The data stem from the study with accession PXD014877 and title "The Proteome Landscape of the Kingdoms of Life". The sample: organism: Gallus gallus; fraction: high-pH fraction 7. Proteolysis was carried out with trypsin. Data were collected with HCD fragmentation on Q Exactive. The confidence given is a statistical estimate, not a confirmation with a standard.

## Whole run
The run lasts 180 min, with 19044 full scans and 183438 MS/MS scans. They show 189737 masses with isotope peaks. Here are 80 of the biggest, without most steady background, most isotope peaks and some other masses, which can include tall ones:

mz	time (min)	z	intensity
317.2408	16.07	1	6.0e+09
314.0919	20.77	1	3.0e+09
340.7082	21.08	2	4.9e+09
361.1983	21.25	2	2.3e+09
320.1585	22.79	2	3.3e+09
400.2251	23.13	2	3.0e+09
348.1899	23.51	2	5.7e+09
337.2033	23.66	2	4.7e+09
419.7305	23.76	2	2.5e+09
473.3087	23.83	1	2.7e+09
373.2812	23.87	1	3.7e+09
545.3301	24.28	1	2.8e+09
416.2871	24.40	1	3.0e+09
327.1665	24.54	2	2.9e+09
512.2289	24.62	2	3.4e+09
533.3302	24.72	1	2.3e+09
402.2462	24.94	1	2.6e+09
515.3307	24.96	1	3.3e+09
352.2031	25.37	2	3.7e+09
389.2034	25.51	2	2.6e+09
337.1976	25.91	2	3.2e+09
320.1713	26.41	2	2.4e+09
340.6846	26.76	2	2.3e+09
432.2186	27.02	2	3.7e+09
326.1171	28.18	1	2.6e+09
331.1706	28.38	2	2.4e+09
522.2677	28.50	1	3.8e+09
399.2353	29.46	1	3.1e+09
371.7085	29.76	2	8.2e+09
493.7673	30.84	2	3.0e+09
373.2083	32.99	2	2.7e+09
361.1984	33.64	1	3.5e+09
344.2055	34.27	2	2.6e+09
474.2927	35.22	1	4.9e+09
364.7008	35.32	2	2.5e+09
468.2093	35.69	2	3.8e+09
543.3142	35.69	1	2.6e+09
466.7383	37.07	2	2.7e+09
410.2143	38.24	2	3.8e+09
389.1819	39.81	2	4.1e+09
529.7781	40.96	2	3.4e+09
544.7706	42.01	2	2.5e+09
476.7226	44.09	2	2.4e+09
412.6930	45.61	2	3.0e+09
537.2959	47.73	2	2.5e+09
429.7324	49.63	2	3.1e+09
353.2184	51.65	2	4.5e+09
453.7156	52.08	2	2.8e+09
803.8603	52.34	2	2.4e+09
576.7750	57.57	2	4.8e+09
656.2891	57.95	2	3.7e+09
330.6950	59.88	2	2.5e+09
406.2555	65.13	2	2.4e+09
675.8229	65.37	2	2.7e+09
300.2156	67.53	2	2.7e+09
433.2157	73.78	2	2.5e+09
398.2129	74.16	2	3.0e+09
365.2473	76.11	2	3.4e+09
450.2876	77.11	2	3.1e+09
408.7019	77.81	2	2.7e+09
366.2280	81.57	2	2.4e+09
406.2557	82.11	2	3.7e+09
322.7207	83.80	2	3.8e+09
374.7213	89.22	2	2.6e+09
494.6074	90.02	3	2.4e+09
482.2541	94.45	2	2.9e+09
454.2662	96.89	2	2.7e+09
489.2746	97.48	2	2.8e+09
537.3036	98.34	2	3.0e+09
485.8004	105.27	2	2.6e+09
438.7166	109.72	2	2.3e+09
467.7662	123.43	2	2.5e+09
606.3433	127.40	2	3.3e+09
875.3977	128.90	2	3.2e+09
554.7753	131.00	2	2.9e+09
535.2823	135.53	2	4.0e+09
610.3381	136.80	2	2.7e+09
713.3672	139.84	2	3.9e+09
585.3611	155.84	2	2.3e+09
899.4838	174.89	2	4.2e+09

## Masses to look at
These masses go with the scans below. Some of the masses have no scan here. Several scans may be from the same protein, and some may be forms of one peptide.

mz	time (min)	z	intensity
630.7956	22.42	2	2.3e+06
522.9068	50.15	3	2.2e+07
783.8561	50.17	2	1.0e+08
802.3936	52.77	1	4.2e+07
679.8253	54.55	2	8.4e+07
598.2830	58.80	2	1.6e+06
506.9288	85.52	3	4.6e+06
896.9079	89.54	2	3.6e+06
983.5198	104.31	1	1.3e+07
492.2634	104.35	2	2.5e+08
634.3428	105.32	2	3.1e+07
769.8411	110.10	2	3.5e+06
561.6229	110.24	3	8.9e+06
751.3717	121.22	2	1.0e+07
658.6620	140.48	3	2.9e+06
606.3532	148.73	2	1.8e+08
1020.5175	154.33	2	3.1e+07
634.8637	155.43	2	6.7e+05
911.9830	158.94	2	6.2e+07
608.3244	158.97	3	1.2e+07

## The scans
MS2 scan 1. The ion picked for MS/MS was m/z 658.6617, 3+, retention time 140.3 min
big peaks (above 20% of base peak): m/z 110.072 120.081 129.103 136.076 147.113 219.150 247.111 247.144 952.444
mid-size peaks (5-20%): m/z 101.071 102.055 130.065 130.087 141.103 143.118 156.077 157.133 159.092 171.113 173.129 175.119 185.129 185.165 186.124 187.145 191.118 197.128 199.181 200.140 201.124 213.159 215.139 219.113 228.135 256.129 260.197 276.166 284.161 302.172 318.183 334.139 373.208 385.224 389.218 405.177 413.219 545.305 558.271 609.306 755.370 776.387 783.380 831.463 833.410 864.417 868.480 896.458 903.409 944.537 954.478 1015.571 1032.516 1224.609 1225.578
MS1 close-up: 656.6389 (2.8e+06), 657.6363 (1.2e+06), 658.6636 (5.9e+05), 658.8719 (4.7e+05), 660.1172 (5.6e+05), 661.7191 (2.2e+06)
Assigned peaks: 147.113 -> y1 | 260.197 -> y2 | 952.444 -> y8 | 1224.609 -> y10 | 755.370 -> y13²⁺ | 864.417 -> y15²⁺ | 247.144 -> b2 | 318.183 -> b3 | 129.103 -> y1-H2O | 130.087 -> y1-NH3 | 219.150 -> a2 | 334.139 -> internal AFD | 405.177 -> internal AFDA | 102.055 -> imm. E | 120.081 -> imm. F | 136.076 -> imm. Y
First choice: VFAFDAVSK(+57.02)PGMDYELK
Confidence in the match: 40%

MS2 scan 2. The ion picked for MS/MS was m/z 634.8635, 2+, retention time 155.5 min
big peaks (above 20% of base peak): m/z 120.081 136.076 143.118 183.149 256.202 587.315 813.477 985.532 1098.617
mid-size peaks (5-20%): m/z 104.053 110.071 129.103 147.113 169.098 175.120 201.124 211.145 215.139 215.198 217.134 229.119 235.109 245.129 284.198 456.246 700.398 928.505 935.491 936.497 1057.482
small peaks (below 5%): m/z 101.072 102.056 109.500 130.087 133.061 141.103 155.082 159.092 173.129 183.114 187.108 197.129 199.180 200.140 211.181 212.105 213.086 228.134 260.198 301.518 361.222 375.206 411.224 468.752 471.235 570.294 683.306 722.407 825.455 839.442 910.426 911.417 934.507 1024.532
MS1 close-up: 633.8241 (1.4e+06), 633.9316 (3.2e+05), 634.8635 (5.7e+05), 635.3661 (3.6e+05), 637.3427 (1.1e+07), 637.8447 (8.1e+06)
Assigned peaks: 175.120 -> y1 | 361.222 -> y3 | 587.315 -> y5 | 700.398 -> y6 | 813.477 -> y7 | 928.505 -> y8 | 985.532 -> y9 | 1098.617 -> y10 | 284.198 -> b2 | 456.246 -> b4 | 570.294 -> y5-NH3 | 143.118 -> a1 | 256.202 -> a2 | 169.098 -> internal SV-H2O | 183.149 -> internal LP-CO | 187.108 -> internal SV | 201.124 -> internal DL-CO | 211.145 -> internal LP | 229.119 -> internal DL | 102.056 -> imm. E
First choice: (+57.02)-LLGDLLPESVR
Confidence in the match: 85%

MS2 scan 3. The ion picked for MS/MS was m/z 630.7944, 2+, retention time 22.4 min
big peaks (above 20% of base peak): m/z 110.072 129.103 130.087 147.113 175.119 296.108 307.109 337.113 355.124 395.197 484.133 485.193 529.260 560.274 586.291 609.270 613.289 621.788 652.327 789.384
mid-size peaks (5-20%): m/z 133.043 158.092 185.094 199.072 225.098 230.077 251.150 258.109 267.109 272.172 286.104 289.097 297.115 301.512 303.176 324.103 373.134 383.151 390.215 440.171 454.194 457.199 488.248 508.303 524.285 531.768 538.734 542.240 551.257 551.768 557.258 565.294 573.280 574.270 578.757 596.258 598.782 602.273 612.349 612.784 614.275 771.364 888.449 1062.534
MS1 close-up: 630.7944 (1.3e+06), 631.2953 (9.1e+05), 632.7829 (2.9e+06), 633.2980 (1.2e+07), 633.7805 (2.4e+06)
Assigned peaks: 175.119 -> y1 | 565.294 -> y5 | 652.327 -> y6 | 789.384 -> y7 | 395.197 -> y7²⁺ | 888.449 -> y8 | 488.248 -> y9²⁺ | 531.768 -> y10²⁺ | 560.274 -> y11²⁺ | 199.072 -> b2 | 286.104 -> b3 | 373.134 -> b4 | 609.270 -> b6 | 158.092 -> y1-NH3 | 355.124 -> b4-H2O | 454.194 -> b5-H2O | 258.109 -> a3 | 621.788 -> p-H2O²⁺ | 225.098 -> internal HS | 110.072 -> imm. H
First choice: (+26.02)-DGSSVHSTTSTR
Confidence in the match: 85%

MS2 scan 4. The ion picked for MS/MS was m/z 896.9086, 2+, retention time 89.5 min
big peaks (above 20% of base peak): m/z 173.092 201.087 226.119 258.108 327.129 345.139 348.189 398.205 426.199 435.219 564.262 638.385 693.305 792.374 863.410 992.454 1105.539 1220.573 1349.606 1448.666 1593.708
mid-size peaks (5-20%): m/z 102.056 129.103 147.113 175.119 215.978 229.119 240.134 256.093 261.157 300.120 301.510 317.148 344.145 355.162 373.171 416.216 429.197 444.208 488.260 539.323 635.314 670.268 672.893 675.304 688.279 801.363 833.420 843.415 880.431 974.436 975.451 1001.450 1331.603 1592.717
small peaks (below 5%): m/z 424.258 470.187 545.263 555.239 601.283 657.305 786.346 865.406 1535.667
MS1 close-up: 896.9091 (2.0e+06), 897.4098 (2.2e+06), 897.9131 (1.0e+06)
Assigned peaks: 147.113 -> y1 | 261.157 -> y2 | 348.189 -> y3 | 435.219 -> y4 | 564.262 -> y5 | 693.305 -> y6 | 792.374 -> y7 | 863.410 -> y8 | 992.454 -> y9 | 1105.539 -> y10 | 1220.573 -> y11 | 1349.606 -> y12 | 675.304 -> y12²⁺ | 1448.666 -> y13 | 1592.717 -> y15 | 201.087 -> b2 | 258.108 -> b3 | 345.139 -> b4 | 444.208 -> b5 | 688.279 -> b7 | 801.363 -> b8 | 1001.450 -> b10 | 129.103 -> y1-H2O | 974.436 -> y9-H2O | 1331.603 -> y12-H2O | 327.129 -> b4-H2O | 426.199 -> b5-H2O | 555.239 -> b6-H2O | 670.268 -> b7-H2O | 173.092 -> a2 | 317.148 -> a4 | 416.216 -> a5 | 229.119 -> internal VE | 344.145 -> internal VED | 373.171 -> internal EGSV | 429.197 -> internal DLEA | 102.056 -> imm. E | 1593.708 -> y15 M+1
First choice: AEGSVEDLEAVEESSNK
Confidence in the match: 99%

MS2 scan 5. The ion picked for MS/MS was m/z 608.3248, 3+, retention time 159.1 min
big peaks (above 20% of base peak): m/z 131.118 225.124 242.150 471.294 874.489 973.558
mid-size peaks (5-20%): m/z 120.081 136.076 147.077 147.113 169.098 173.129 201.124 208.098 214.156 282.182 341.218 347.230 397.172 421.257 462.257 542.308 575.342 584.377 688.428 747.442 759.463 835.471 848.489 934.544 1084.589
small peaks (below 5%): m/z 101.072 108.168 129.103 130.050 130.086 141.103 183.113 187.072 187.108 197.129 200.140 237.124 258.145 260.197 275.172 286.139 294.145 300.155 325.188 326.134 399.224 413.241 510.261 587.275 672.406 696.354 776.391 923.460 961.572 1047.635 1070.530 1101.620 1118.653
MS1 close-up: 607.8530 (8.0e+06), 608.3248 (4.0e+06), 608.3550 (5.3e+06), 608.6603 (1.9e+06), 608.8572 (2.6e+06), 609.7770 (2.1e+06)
Assigned peaks: 147.113 -> y1 | 275.172 -> y2 | 471.294 -> y4 | 584.377 -> y5 | 747.442 -> y6 | 848.489 -> y7 | 961.572 -> y8 | 201.124 -> b2 | 129.103 -> y1-H2O | 130.086 -> y1-NH3 | 258.145 -> y2-NH3 | 183.113 -> b2-H2O | 173.129 -> a2 | 101.072 -> imm. Q | 120.081 -> imm. F | 136.076 -> imm. Y
First choice: SLEAEGFQITYLPVQK
Confidence in the match: 99%

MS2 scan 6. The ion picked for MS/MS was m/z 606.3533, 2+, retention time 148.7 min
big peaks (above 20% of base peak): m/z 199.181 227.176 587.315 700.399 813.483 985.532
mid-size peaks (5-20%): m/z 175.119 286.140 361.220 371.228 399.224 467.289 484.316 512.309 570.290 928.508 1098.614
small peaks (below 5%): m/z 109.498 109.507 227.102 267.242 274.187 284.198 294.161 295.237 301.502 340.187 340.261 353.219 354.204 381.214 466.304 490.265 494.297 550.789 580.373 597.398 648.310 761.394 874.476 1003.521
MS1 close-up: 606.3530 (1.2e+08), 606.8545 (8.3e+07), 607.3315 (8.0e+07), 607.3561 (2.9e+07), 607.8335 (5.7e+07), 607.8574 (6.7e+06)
Against scan 2, this peptide measures about 57.02 Da lighter. Shared peaks include that scan's y1, y3, y5, y6, y7, y8, y9 and y10. Moved by the same mass: scan 2's b2 to 227.176, b4 to 399.224.
Assigned peaks: 175.119 -> y1 | 274.187 -> y2 | 361.220 -> y3 | 490.265 -> y4 | 587.315 -> y5 | 294.161 -> y5²⁺ | 700.399 -> y6 | 813.483 -> y7 | 928.508 -> y8 | 985.532 -> y9 | 1098.614 -> y10 | 227.176 -> b2 | 284.198 -> b3 | 399.224 -> b4 | 512.309 -> b5 | 570.290 -> y5-NH3 | 381.214 -> b4-H2O | 494.297 -> b5-H2O | 199.181 -> a2 | 371.228 -> a4 | 484.316 -> a5 | 227.102 -> internal PE | 286.140 -> internal LGD
First choice: LLGDLLPESVR
Confidence in the match: 99%
Likely co-fragmented peptide: LPELLETGWR/2 at m/z 607.33, with 340.187 -> b3 | 648.310 -> y5 | 761.394 -> y6 | 874.476 -> y7 | 1003.521 -> y8

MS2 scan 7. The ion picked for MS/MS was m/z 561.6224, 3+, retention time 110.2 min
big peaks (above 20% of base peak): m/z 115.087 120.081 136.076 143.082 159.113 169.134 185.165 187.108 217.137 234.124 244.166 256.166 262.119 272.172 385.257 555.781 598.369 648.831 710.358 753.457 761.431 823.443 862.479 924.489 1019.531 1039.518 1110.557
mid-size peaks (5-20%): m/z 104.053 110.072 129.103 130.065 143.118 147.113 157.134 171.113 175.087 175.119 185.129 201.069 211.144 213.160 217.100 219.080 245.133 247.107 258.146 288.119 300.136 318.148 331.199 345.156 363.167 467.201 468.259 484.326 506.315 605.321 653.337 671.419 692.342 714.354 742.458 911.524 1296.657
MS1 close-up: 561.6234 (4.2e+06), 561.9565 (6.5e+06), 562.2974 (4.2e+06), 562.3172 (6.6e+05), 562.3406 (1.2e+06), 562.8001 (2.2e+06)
Assigned peaks: 147.113 -> y1 | 244.166 -> y2 | 331.199 -> y3 | 468.259 -> y4 | 653.337 -> y6 | 710.358 -> y7 | 823.443 -> y8 | 924.489 -> y9 | 1039.518 -> y10 | 1110.557 -> y11 | 555.781 -> y11²⁺ | 605.321 -> y12²⁺ | 1296.657 -> y13 | 648.831 -> y13²⁺ | 714.354 -> y14²⁺ | 143.082 -> b2 | 256.166 -> b3 | 129.103 -> y1-H2O | 692.342 -> y7-H2O | 115.087 -> a2 | 258.146 -> internal SVA | 288.119 -> internal ADT | 300.136 -> internal MSV-H2O | 318.148 -> internal MSV | 104.053 -> imm. M | 110.072 -> imm. H
First choice: AALMSVADTLGNAHSPK
Confidence in the match: 99%

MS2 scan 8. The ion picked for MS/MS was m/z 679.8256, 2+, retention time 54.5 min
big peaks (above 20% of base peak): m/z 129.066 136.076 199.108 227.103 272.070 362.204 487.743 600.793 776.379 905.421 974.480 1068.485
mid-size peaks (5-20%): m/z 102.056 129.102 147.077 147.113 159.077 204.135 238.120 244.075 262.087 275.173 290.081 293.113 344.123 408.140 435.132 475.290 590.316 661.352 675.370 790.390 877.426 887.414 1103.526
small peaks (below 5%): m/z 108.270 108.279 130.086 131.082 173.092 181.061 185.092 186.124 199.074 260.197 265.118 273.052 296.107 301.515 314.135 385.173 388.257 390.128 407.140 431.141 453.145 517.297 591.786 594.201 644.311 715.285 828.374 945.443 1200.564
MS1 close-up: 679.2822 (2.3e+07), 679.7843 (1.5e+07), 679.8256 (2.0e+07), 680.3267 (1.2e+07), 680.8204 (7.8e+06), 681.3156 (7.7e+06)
Assigned peaks: 147.113 -> y1 | 260.197 -> y2 | 388.257 -> y4 | 517.297 -> y5 | 675.370 -> y7 | 790.390 -> y8 | 877.426 -> y9 | 974.480 -> y10 | 487.743 -> y10²⁺ | 1103.526 -> y11 | 1200.564 -> y12 | 600.793 -> y12²⁺ | 644.311 -> y13²⁺ | 159.077 -> b2 | 385.173 -> b4 | 129.102 -> y1-H2O | 130.086 -> y1-NH3 | 591.786 -> y12-H2O²⁺ | 238.120 -> b3-H2O | 131.082 -> a2 | 314.135 -> internal SPE | 102.056 -> imm. E
First choice: ASPEPSDSAEGALK
Confidence in the match: 99%
Likely co-fragmented peptide: EC(+57.02)YEDADISAGK/2 at m/z 679.28, with 204.135 -> y2 | 275.173 -> y3 | 290.081 -> b2 | 362.204 -> y4 | 453.145 -> b3 | 475.290 -> y5 | 590.316 -> y6 | 661.352 -> y7 | 776.379 -> y8 | 905.421 -> y9 | 1068.485 -> y10

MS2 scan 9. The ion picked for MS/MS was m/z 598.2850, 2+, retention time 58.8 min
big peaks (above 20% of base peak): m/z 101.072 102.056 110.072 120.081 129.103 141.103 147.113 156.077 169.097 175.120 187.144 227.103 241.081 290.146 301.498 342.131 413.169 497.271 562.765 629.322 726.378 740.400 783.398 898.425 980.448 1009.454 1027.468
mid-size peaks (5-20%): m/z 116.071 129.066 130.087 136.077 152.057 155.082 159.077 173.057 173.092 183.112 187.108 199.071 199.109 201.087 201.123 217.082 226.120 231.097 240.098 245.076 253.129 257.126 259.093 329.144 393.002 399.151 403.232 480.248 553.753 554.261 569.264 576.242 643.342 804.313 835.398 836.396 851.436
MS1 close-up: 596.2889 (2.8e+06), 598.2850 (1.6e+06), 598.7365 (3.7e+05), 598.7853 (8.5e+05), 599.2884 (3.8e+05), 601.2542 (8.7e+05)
Assigned peaks: 175.120 -> y1 | 290.146 -> y2 | 403.232 -> y3 | 629.322 -> y5 | 726.378 -> y6 | 783.398 -> y7 | 898.425 -> y8 | 1027.468 -> y9 | 562.765 -> y10²⁺ | 169.097 -> b2 | 413.169 -> b4 | 1009.454 -> y9-H2O | 553.753 -> y10-H2O²⁺ | 141.103 -> a2 | 155.082 -> internal GP | 173.057 -> internal DG | 199.109 -> internal PE-CO | 217.082 -> internal ED-CO | 227.103 -> internal PE | 245.076 -> internal ED | 342.131 -> internal PED | 399.151 -> internal PEDG | 102.056 -> imm. E
First choice: APEDGPPELN(+0.98)R
Confidence in the match: 99%

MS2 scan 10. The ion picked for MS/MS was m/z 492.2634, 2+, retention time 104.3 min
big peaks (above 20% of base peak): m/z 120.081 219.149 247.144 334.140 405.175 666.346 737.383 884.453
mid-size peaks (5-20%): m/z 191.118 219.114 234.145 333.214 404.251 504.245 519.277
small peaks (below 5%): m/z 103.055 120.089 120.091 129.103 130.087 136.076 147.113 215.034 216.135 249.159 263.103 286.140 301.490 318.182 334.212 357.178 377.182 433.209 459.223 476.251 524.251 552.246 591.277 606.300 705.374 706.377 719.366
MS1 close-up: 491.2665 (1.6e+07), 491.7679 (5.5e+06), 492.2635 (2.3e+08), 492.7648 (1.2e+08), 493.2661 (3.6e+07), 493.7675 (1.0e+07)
Assigned peaks: 147.113 -> y1 | 234.145 -> y2 | 333.214 -> y3 | 404.251 -> y4 | 519.277 -> y5 | 666.346 -> y6 | 737.383 -> y7 | 884.453 -> y8 | 247.144 -> b2 | 318.182 -> b3 | 129.103 -> y1-H2O | 130.087 -> y1-NH3 | 216.135 -> y2-H2O | 719.366 -> y7-H2O | 219.149 -> a2 | 191.118 -> internal FA-CO | 219.114 -> internal FA | 263.103 -> internal FD | 286.140 -> internal DAV | 334.140 -> internal AFD | 405.175 -> internal AFDA | 433.209 -> internal FDAV | 120.081 -> imm. F
First choice: VFAFDAVSK
Confidence in the match: 99%

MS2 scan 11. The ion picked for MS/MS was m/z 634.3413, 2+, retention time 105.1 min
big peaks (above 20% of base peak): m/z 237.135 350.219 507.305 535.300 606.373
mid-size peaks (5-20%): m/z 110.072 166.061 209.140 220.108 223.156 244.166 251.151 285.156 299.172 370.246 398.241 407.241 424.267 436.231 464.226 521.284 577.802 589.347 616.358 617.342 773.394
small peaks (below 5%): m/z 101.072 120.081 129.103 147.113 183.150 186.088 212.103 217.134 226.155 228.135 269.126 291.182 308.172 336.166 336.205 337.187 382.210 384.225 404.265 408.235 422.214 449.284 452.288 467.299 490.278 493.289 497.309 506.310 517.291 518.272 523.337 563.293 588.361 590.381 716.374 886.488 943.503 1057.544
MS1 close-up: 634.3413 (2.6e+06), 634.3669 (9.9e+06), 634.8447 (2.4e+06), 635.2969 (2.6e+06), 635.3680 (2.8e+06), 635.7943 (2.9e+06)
Assigned peaks: 147.113 -> y1 | 244.166 -> y2 | 716.374 -> y7 | 773.394 -> y8 | 943.503 -> y10 | 1057.544 -> y11 | 577.802 -> y12²⁺ | 382.210 -> b4 | 129.103 -> y1-H2O | 226.155 -> y2-H2O | 183.150 -> a2 | 120.081 -> imm. F
First choice: LPNGLGGPNGFPK
Confidence in the match: 90%

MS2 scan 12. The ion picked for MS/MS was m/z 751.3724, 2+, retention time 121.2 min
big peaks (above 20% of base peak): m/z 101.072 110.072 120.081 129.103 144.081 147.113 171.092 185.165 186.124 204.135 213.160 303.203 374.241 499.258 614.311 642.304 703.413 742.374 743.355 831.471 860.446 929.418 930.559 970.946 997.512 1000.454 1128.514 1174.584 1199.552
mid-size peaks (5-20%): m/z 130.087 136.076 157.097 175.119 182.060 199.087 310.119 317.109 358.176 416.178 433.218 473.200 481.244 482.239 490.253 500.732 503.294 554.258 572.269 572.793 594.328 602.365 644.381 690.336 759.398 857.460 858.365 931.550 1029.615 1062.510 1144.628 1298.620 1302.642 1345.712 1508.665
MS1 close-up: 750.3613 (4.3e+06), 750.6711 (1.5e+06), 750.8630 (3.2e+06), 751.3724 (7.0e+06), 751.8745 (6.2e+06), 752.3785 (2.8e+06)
Assigned peaks: 147.113 -> y1 | 204.135 -> y2 | 303.203 -> y3 | 374.241 -> y4 | 644.381 -> y7 | 759.398 -> y8 | 860.446 -> y9 | 997.512 -> y10 | 499.258 -> y10²⁺ | 572.793 -> y11²⁺ | 358.176 -> b3 | 642.304 -> b5 | 743.355 -> b6 | 929.418 -> b8 | 1000.454 -> b9 | 500.732 -> b9²⁺ | 1128.514 -> b10 | 1199.552 -> b11 | 1298.620 -> b12 | 129.103 -> y1-H2O | 130.087 -> y1-NH3 | 186.124 -> y2-H2O | 490.253 -> y10-H2O²⁺ | 614.311 -> a5 | 742.374 -> p-H2O²⁺ | 101.072 -> imm. Q | 110.072 -> imm. H | 120.081 -> imm. F
First choice: (-17.03)-QVFFHTDAAQAVGK
Confidence in the match: 99%
Likely co-fragmented peptide: GVGGSDVVQTVTGGLR/2 at m/z 751.40, with 157.097 -> b2 | 175.119 -> y1 | 473.200 -> b6 | 503.294 -> y5 | 572.269 -> b7 | 602.365 -> y6 | 703.413 -> y7 | 831.471 -> y8 | 1144.628 -> y11 | 1345.712 -> y14

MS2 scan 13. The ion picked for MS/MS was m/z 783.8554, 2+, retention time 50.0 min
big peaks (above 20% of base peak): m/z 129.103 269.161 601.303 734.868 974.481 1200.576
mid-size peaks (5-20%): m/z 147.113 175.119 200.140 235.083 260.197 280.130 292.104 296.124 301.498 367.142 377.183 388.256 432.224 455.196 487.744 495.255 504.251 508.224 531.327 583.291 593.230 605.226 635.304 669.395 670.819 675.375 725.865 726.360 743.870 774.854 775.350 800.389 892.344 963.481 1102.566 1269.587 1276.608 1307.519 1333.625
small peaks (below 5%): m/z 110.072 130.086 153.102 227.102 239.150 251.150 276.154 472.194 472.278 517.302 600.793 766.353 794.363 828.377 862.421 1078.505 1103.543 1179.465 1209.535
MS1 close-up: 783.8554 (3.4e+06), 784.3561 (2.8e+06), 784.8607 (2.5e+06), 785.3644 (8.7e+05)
Compared with scan 8, the neutral mass is about 208.06 Da heavier. Recurring here: scan 8's y2, y4, y5, y7, y10, y10²⁺, y12 and y12²⁺. Shifted by that mass: scan 8's b2 to 367.142 (b3 here), b4 to 593.230 (b5 here).
Assigned peaks: 147.113 -> y1 | 260.197 -> y2 | 388.256 -> y4 | 517.302 -> y5 | 675.375 -> y7 | 974.481 -> y10 | 487.744 -> y10²⁺ | 1200.576 -> y12 | 600.793 -> y12²⁺ | 200.140 -> b2 | 367.142 -> b3 | 593.230 -> b5 | 892.344 -> b8 | 1179.465 -> b11 | 1307.519 -> b13 | 129.103 -> y1-H2O | 130.086 -> y1-NH3 | 635.304 -> y13-H3PO4²⁺ | 670.819 -> y14-H3PO4²⁺ | 269.161 -> b3-H3PO4 | 495.255 -> b5-H3PO4 | 794.363 -> b8-H3PO4 | 1209.535 -> b13-H3PO4 | 734.868 -> p-H3PO4²⁺ | 774.854 -> p-H2O²⁺ | 775.350 -> p-NH3²⁺ | 227.102 -> internal PE
First choice: KAS(+79.97)PEPSDSAEGALK
Confidence in the match: 99%

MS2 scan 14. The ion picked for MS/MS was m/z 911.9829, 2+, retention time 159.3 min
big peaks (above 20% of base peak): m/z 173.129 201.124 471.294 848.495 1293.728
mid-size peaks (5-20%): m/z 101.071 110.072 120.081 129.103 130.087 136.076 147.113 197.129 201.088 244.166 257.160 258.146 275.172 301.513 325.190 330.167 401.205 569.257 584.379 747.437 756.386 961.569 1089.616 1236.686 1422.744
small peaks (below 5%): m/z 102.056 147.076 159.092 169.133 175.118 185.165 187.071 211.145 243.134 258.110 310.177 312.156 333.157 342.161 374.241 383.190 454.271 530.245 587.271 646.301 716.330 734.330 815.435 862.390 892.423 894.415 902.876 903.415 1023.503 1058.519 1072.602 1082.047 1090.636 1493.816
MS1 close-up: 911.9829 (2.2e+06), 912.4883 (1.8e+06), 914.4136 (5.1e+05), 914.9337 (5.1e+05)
The same neutral mass as scan 5, at another charge and at about the same time. The peaks in common include that scan's b2, y1, y2, y4, y5, y6, y7 and y8.
Assigned peaks: 147.113 -> y1 | 275.172 -> y2 | 374.241 -> y3 | 471.294 -> y4 | 584.379 -> y5 | 747.437 -> y6 | 848.495 -> y7 | 961.569 -> y8 | 1089.616 -> y9 | 1236.686 -> y10 | 1293.728 -> y11 | 1422.744 -> y12 | 1493.816 -> y13 | 201.124 -> b2 | 330.167 -> b3 | 401.205 -> b4 | 530.245 -> b5 | 587.271 -> b6 | 734.330 -> b7 | 862.390 -> b8 | 129.103 -> y1-H2O | 130.087 -> y1-NH3 | 257.160 -> y2-H2O | 258.146 -> y2-NH3 | 454.271 -> y4-NH3 | 1072.602 -> y9-NH3 | 312.156 -> b3-H2O | 383.190 -> b4-H2O | 569.257 -> b6-H2O | 716.330 -> b7-H2O | 1058.519 -> b10-H2O | 173.129 -> a2 | 169.133 -> internal PV-CO | 187.071 -> internal EG | 197.129 -> internal PV | 201.088 -> internal EA | 211.145 -> internal LP | 243.134 -> internal LE | 258.110 -> internal AEG | 325.190 -> internal PVQ | 333.157 -> internal GFQ | 101.071 -> imm. Q | 102.056 -> imm. E | 120.081 -> imm. F | 136.076 -> imm. Y
First choice: SLEAEGFQITYLPVQK
Confidence in the match: 99%

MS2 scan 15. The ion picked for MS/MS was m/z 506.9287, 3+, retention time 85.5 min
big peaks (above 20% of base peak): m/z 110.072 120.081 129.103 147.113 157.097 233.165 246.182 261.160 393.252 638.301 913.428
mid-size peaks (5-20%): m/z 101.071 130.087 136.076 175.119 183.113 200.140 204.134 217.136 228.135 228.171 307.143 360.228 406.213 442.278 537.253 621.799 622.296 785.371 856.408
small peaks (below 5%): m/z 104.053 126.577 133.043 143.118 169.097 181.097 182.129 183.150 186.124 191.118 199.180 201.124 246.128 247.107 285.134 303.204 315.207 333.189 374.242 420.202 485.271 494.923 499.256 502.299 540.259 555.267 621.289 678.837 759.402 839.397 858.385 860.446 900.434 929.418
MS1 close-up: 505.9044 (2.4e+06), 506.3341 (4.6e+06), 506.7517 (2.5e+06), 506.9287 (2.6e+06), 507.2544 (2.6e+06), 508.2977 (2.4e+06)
Relative to scan 12, this peptide measures about 17.03 Da heavier. Recurring here: scan 12's y1, y2, y3, y4, y8, y9 and y10²⁺.
Assigned peaks: 147.113 -> y1 | 204.134 -> y2 | 303.204 -> y3 | 374.242 -> y4 | 502.299 -> y5 | 759.402 -> y8 | 860.446 -> y9 | 499.256 -> y10²⁺ | 228.135 -> b2 | 129.103 -> y1-H2O | 130.087 -> y1-NH3 | 186.124 -> y2-H2O | 485.271 -> y5-NH3 | 858.385 -> b7-NH3 | 929.418 -> b8-NH3 | 101.071 -> a1 | 200.140 -> a2 | 110.072 -> imm. H | 120.081 -> imm. F
First choice: QVFFHTDAAQAVGK
Confidence in the match: 99%

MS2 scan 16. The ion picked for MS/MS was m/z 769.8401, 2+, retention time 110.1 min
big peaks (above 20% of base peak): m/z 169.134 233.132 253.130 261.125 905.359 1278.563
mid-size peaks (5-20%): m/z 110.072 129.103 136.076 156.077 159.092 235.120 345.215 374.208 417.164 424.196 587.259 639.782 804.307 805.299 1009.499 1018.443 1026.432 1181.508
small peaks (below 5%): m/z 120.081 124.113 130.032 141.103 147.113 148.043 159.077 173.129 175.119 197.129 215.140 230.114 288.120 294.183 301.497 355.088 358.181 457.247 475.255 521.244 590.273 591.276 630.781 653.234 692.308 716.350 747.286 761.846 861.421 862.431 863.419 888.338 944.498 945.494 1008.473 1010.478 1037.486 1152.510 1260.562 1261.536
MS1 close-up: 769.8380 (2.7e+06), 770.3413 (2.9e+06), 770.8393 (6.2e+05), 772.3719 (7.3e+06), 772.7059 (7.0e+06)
Assigned peaks: 156.077 -> y1 | 253.130 -> y2 | 424.196 -> y4 | 587.259 -> y5 | 747.286 -> y6 | 804.307 -> y7 | 905.359 -> y8 | 1018.443 -> y9 | 1181.508 -> y10 | 1278.563 -> y11 | 639.782 -> y11²⁺ | 261.125 -> b2 | 358.181 -> b3 | 521.244 -> b4 | 235.120 -> y2-H2O | 888.338 -> y8-NH3 | 1260.562 -> y11-H2O | 1261.536 -> y11-NH3 | 630.781 -> y11-H2O²⁺ | 197.129 -> b2-CH4SO | 294.183 -> b3-CH4SO | 457.247 -> b4-CH4SO | 233.132 -> a2 | 159.077 -> internal TG | 215.140 -> internal LT | 374.208 -> internal LPY | 475.255 -> internal PYLT | 692.308 -> internal PYLTGC(+57.02) | 110.072 -> imm. H | 136.076 -> imm. Y
First choice: M(+15.99)LPYLTGC(+57.02)YGNPH
Confidence in the match: 99%

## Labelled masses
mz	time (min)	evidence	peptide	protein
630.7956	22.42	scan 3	(+26.02)-DGSSVHSTTSTR	C5H14orf4
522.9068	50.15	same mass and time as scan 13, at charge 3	KAS(+79.97)PEPSDSAEGALK	C5H14orf4
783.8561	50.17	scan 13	KAS(+79.97)PEPSDSAEGALK	C5H14orf4
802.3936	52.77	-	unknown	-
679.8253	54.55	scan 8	ASPEPSDSAEGALK	C5H14orf4
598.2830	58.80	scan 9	APEDGPPELN(+0.98)R	C5H14orf4
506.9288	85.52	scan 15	QVFFHTDAAQAVGK	NFS1
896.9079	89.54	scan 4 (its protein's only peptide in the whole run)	AEGSVEDLEAVEESSNK	DCLRE1A (rests on one peptide)
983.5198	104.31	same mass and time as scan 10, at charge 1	VFAFDAVSK	C5H14orf4
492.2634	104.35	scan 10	VFAFDAVSK	C5H14orf4
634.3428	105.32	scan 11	LPNGLGGPNGFPK	C5H14orf4
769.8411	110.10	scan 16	M(+15.99)LPYLTGC(+57.02)YGNPH	NFS1
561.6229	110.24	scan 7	AALMSVADTLGNAHSPK	C5H14orf4
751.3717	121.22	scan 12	(-17.03)-QVFFHTDAAQAVGK	NFS1
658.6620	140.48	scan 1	VFAFDAVSK(+57.02)PGMDYELK (only a guess)	C5H14orf4, if the peptide is right
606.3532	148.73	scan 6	LLGDLLPESVR	C5H14orf4
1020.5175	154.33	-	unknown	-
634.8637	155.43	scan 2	(+57.02)-LLGDLLPESVR	C5H14orf4
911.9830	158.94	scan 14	SLEAEGFQITYLPVQK	NFS1
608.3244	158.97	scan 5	SLEAEGFQITYLPVQK	NFS1

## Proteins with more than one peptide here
- Scans 2, 3, 6, 7, 8, 9, 10, 11 and 13: 8 peptides of Interferon regulatory factor 2 binding protein like (C5H14orf4, A0A1D5NX91). These scans cover residues 150-173, 346-354, 417-427, 492-506 and 571-599 of its 741 residues. Scan 1 may belong here too.
- Scans 5, 12, 14, 15 and 16: 3 peptides of Cysteine desulfurase (NFS1, A0A8V0ZPZ9). These scans cover residues 67-79, 155-170 and 216-229 of its 447 residues.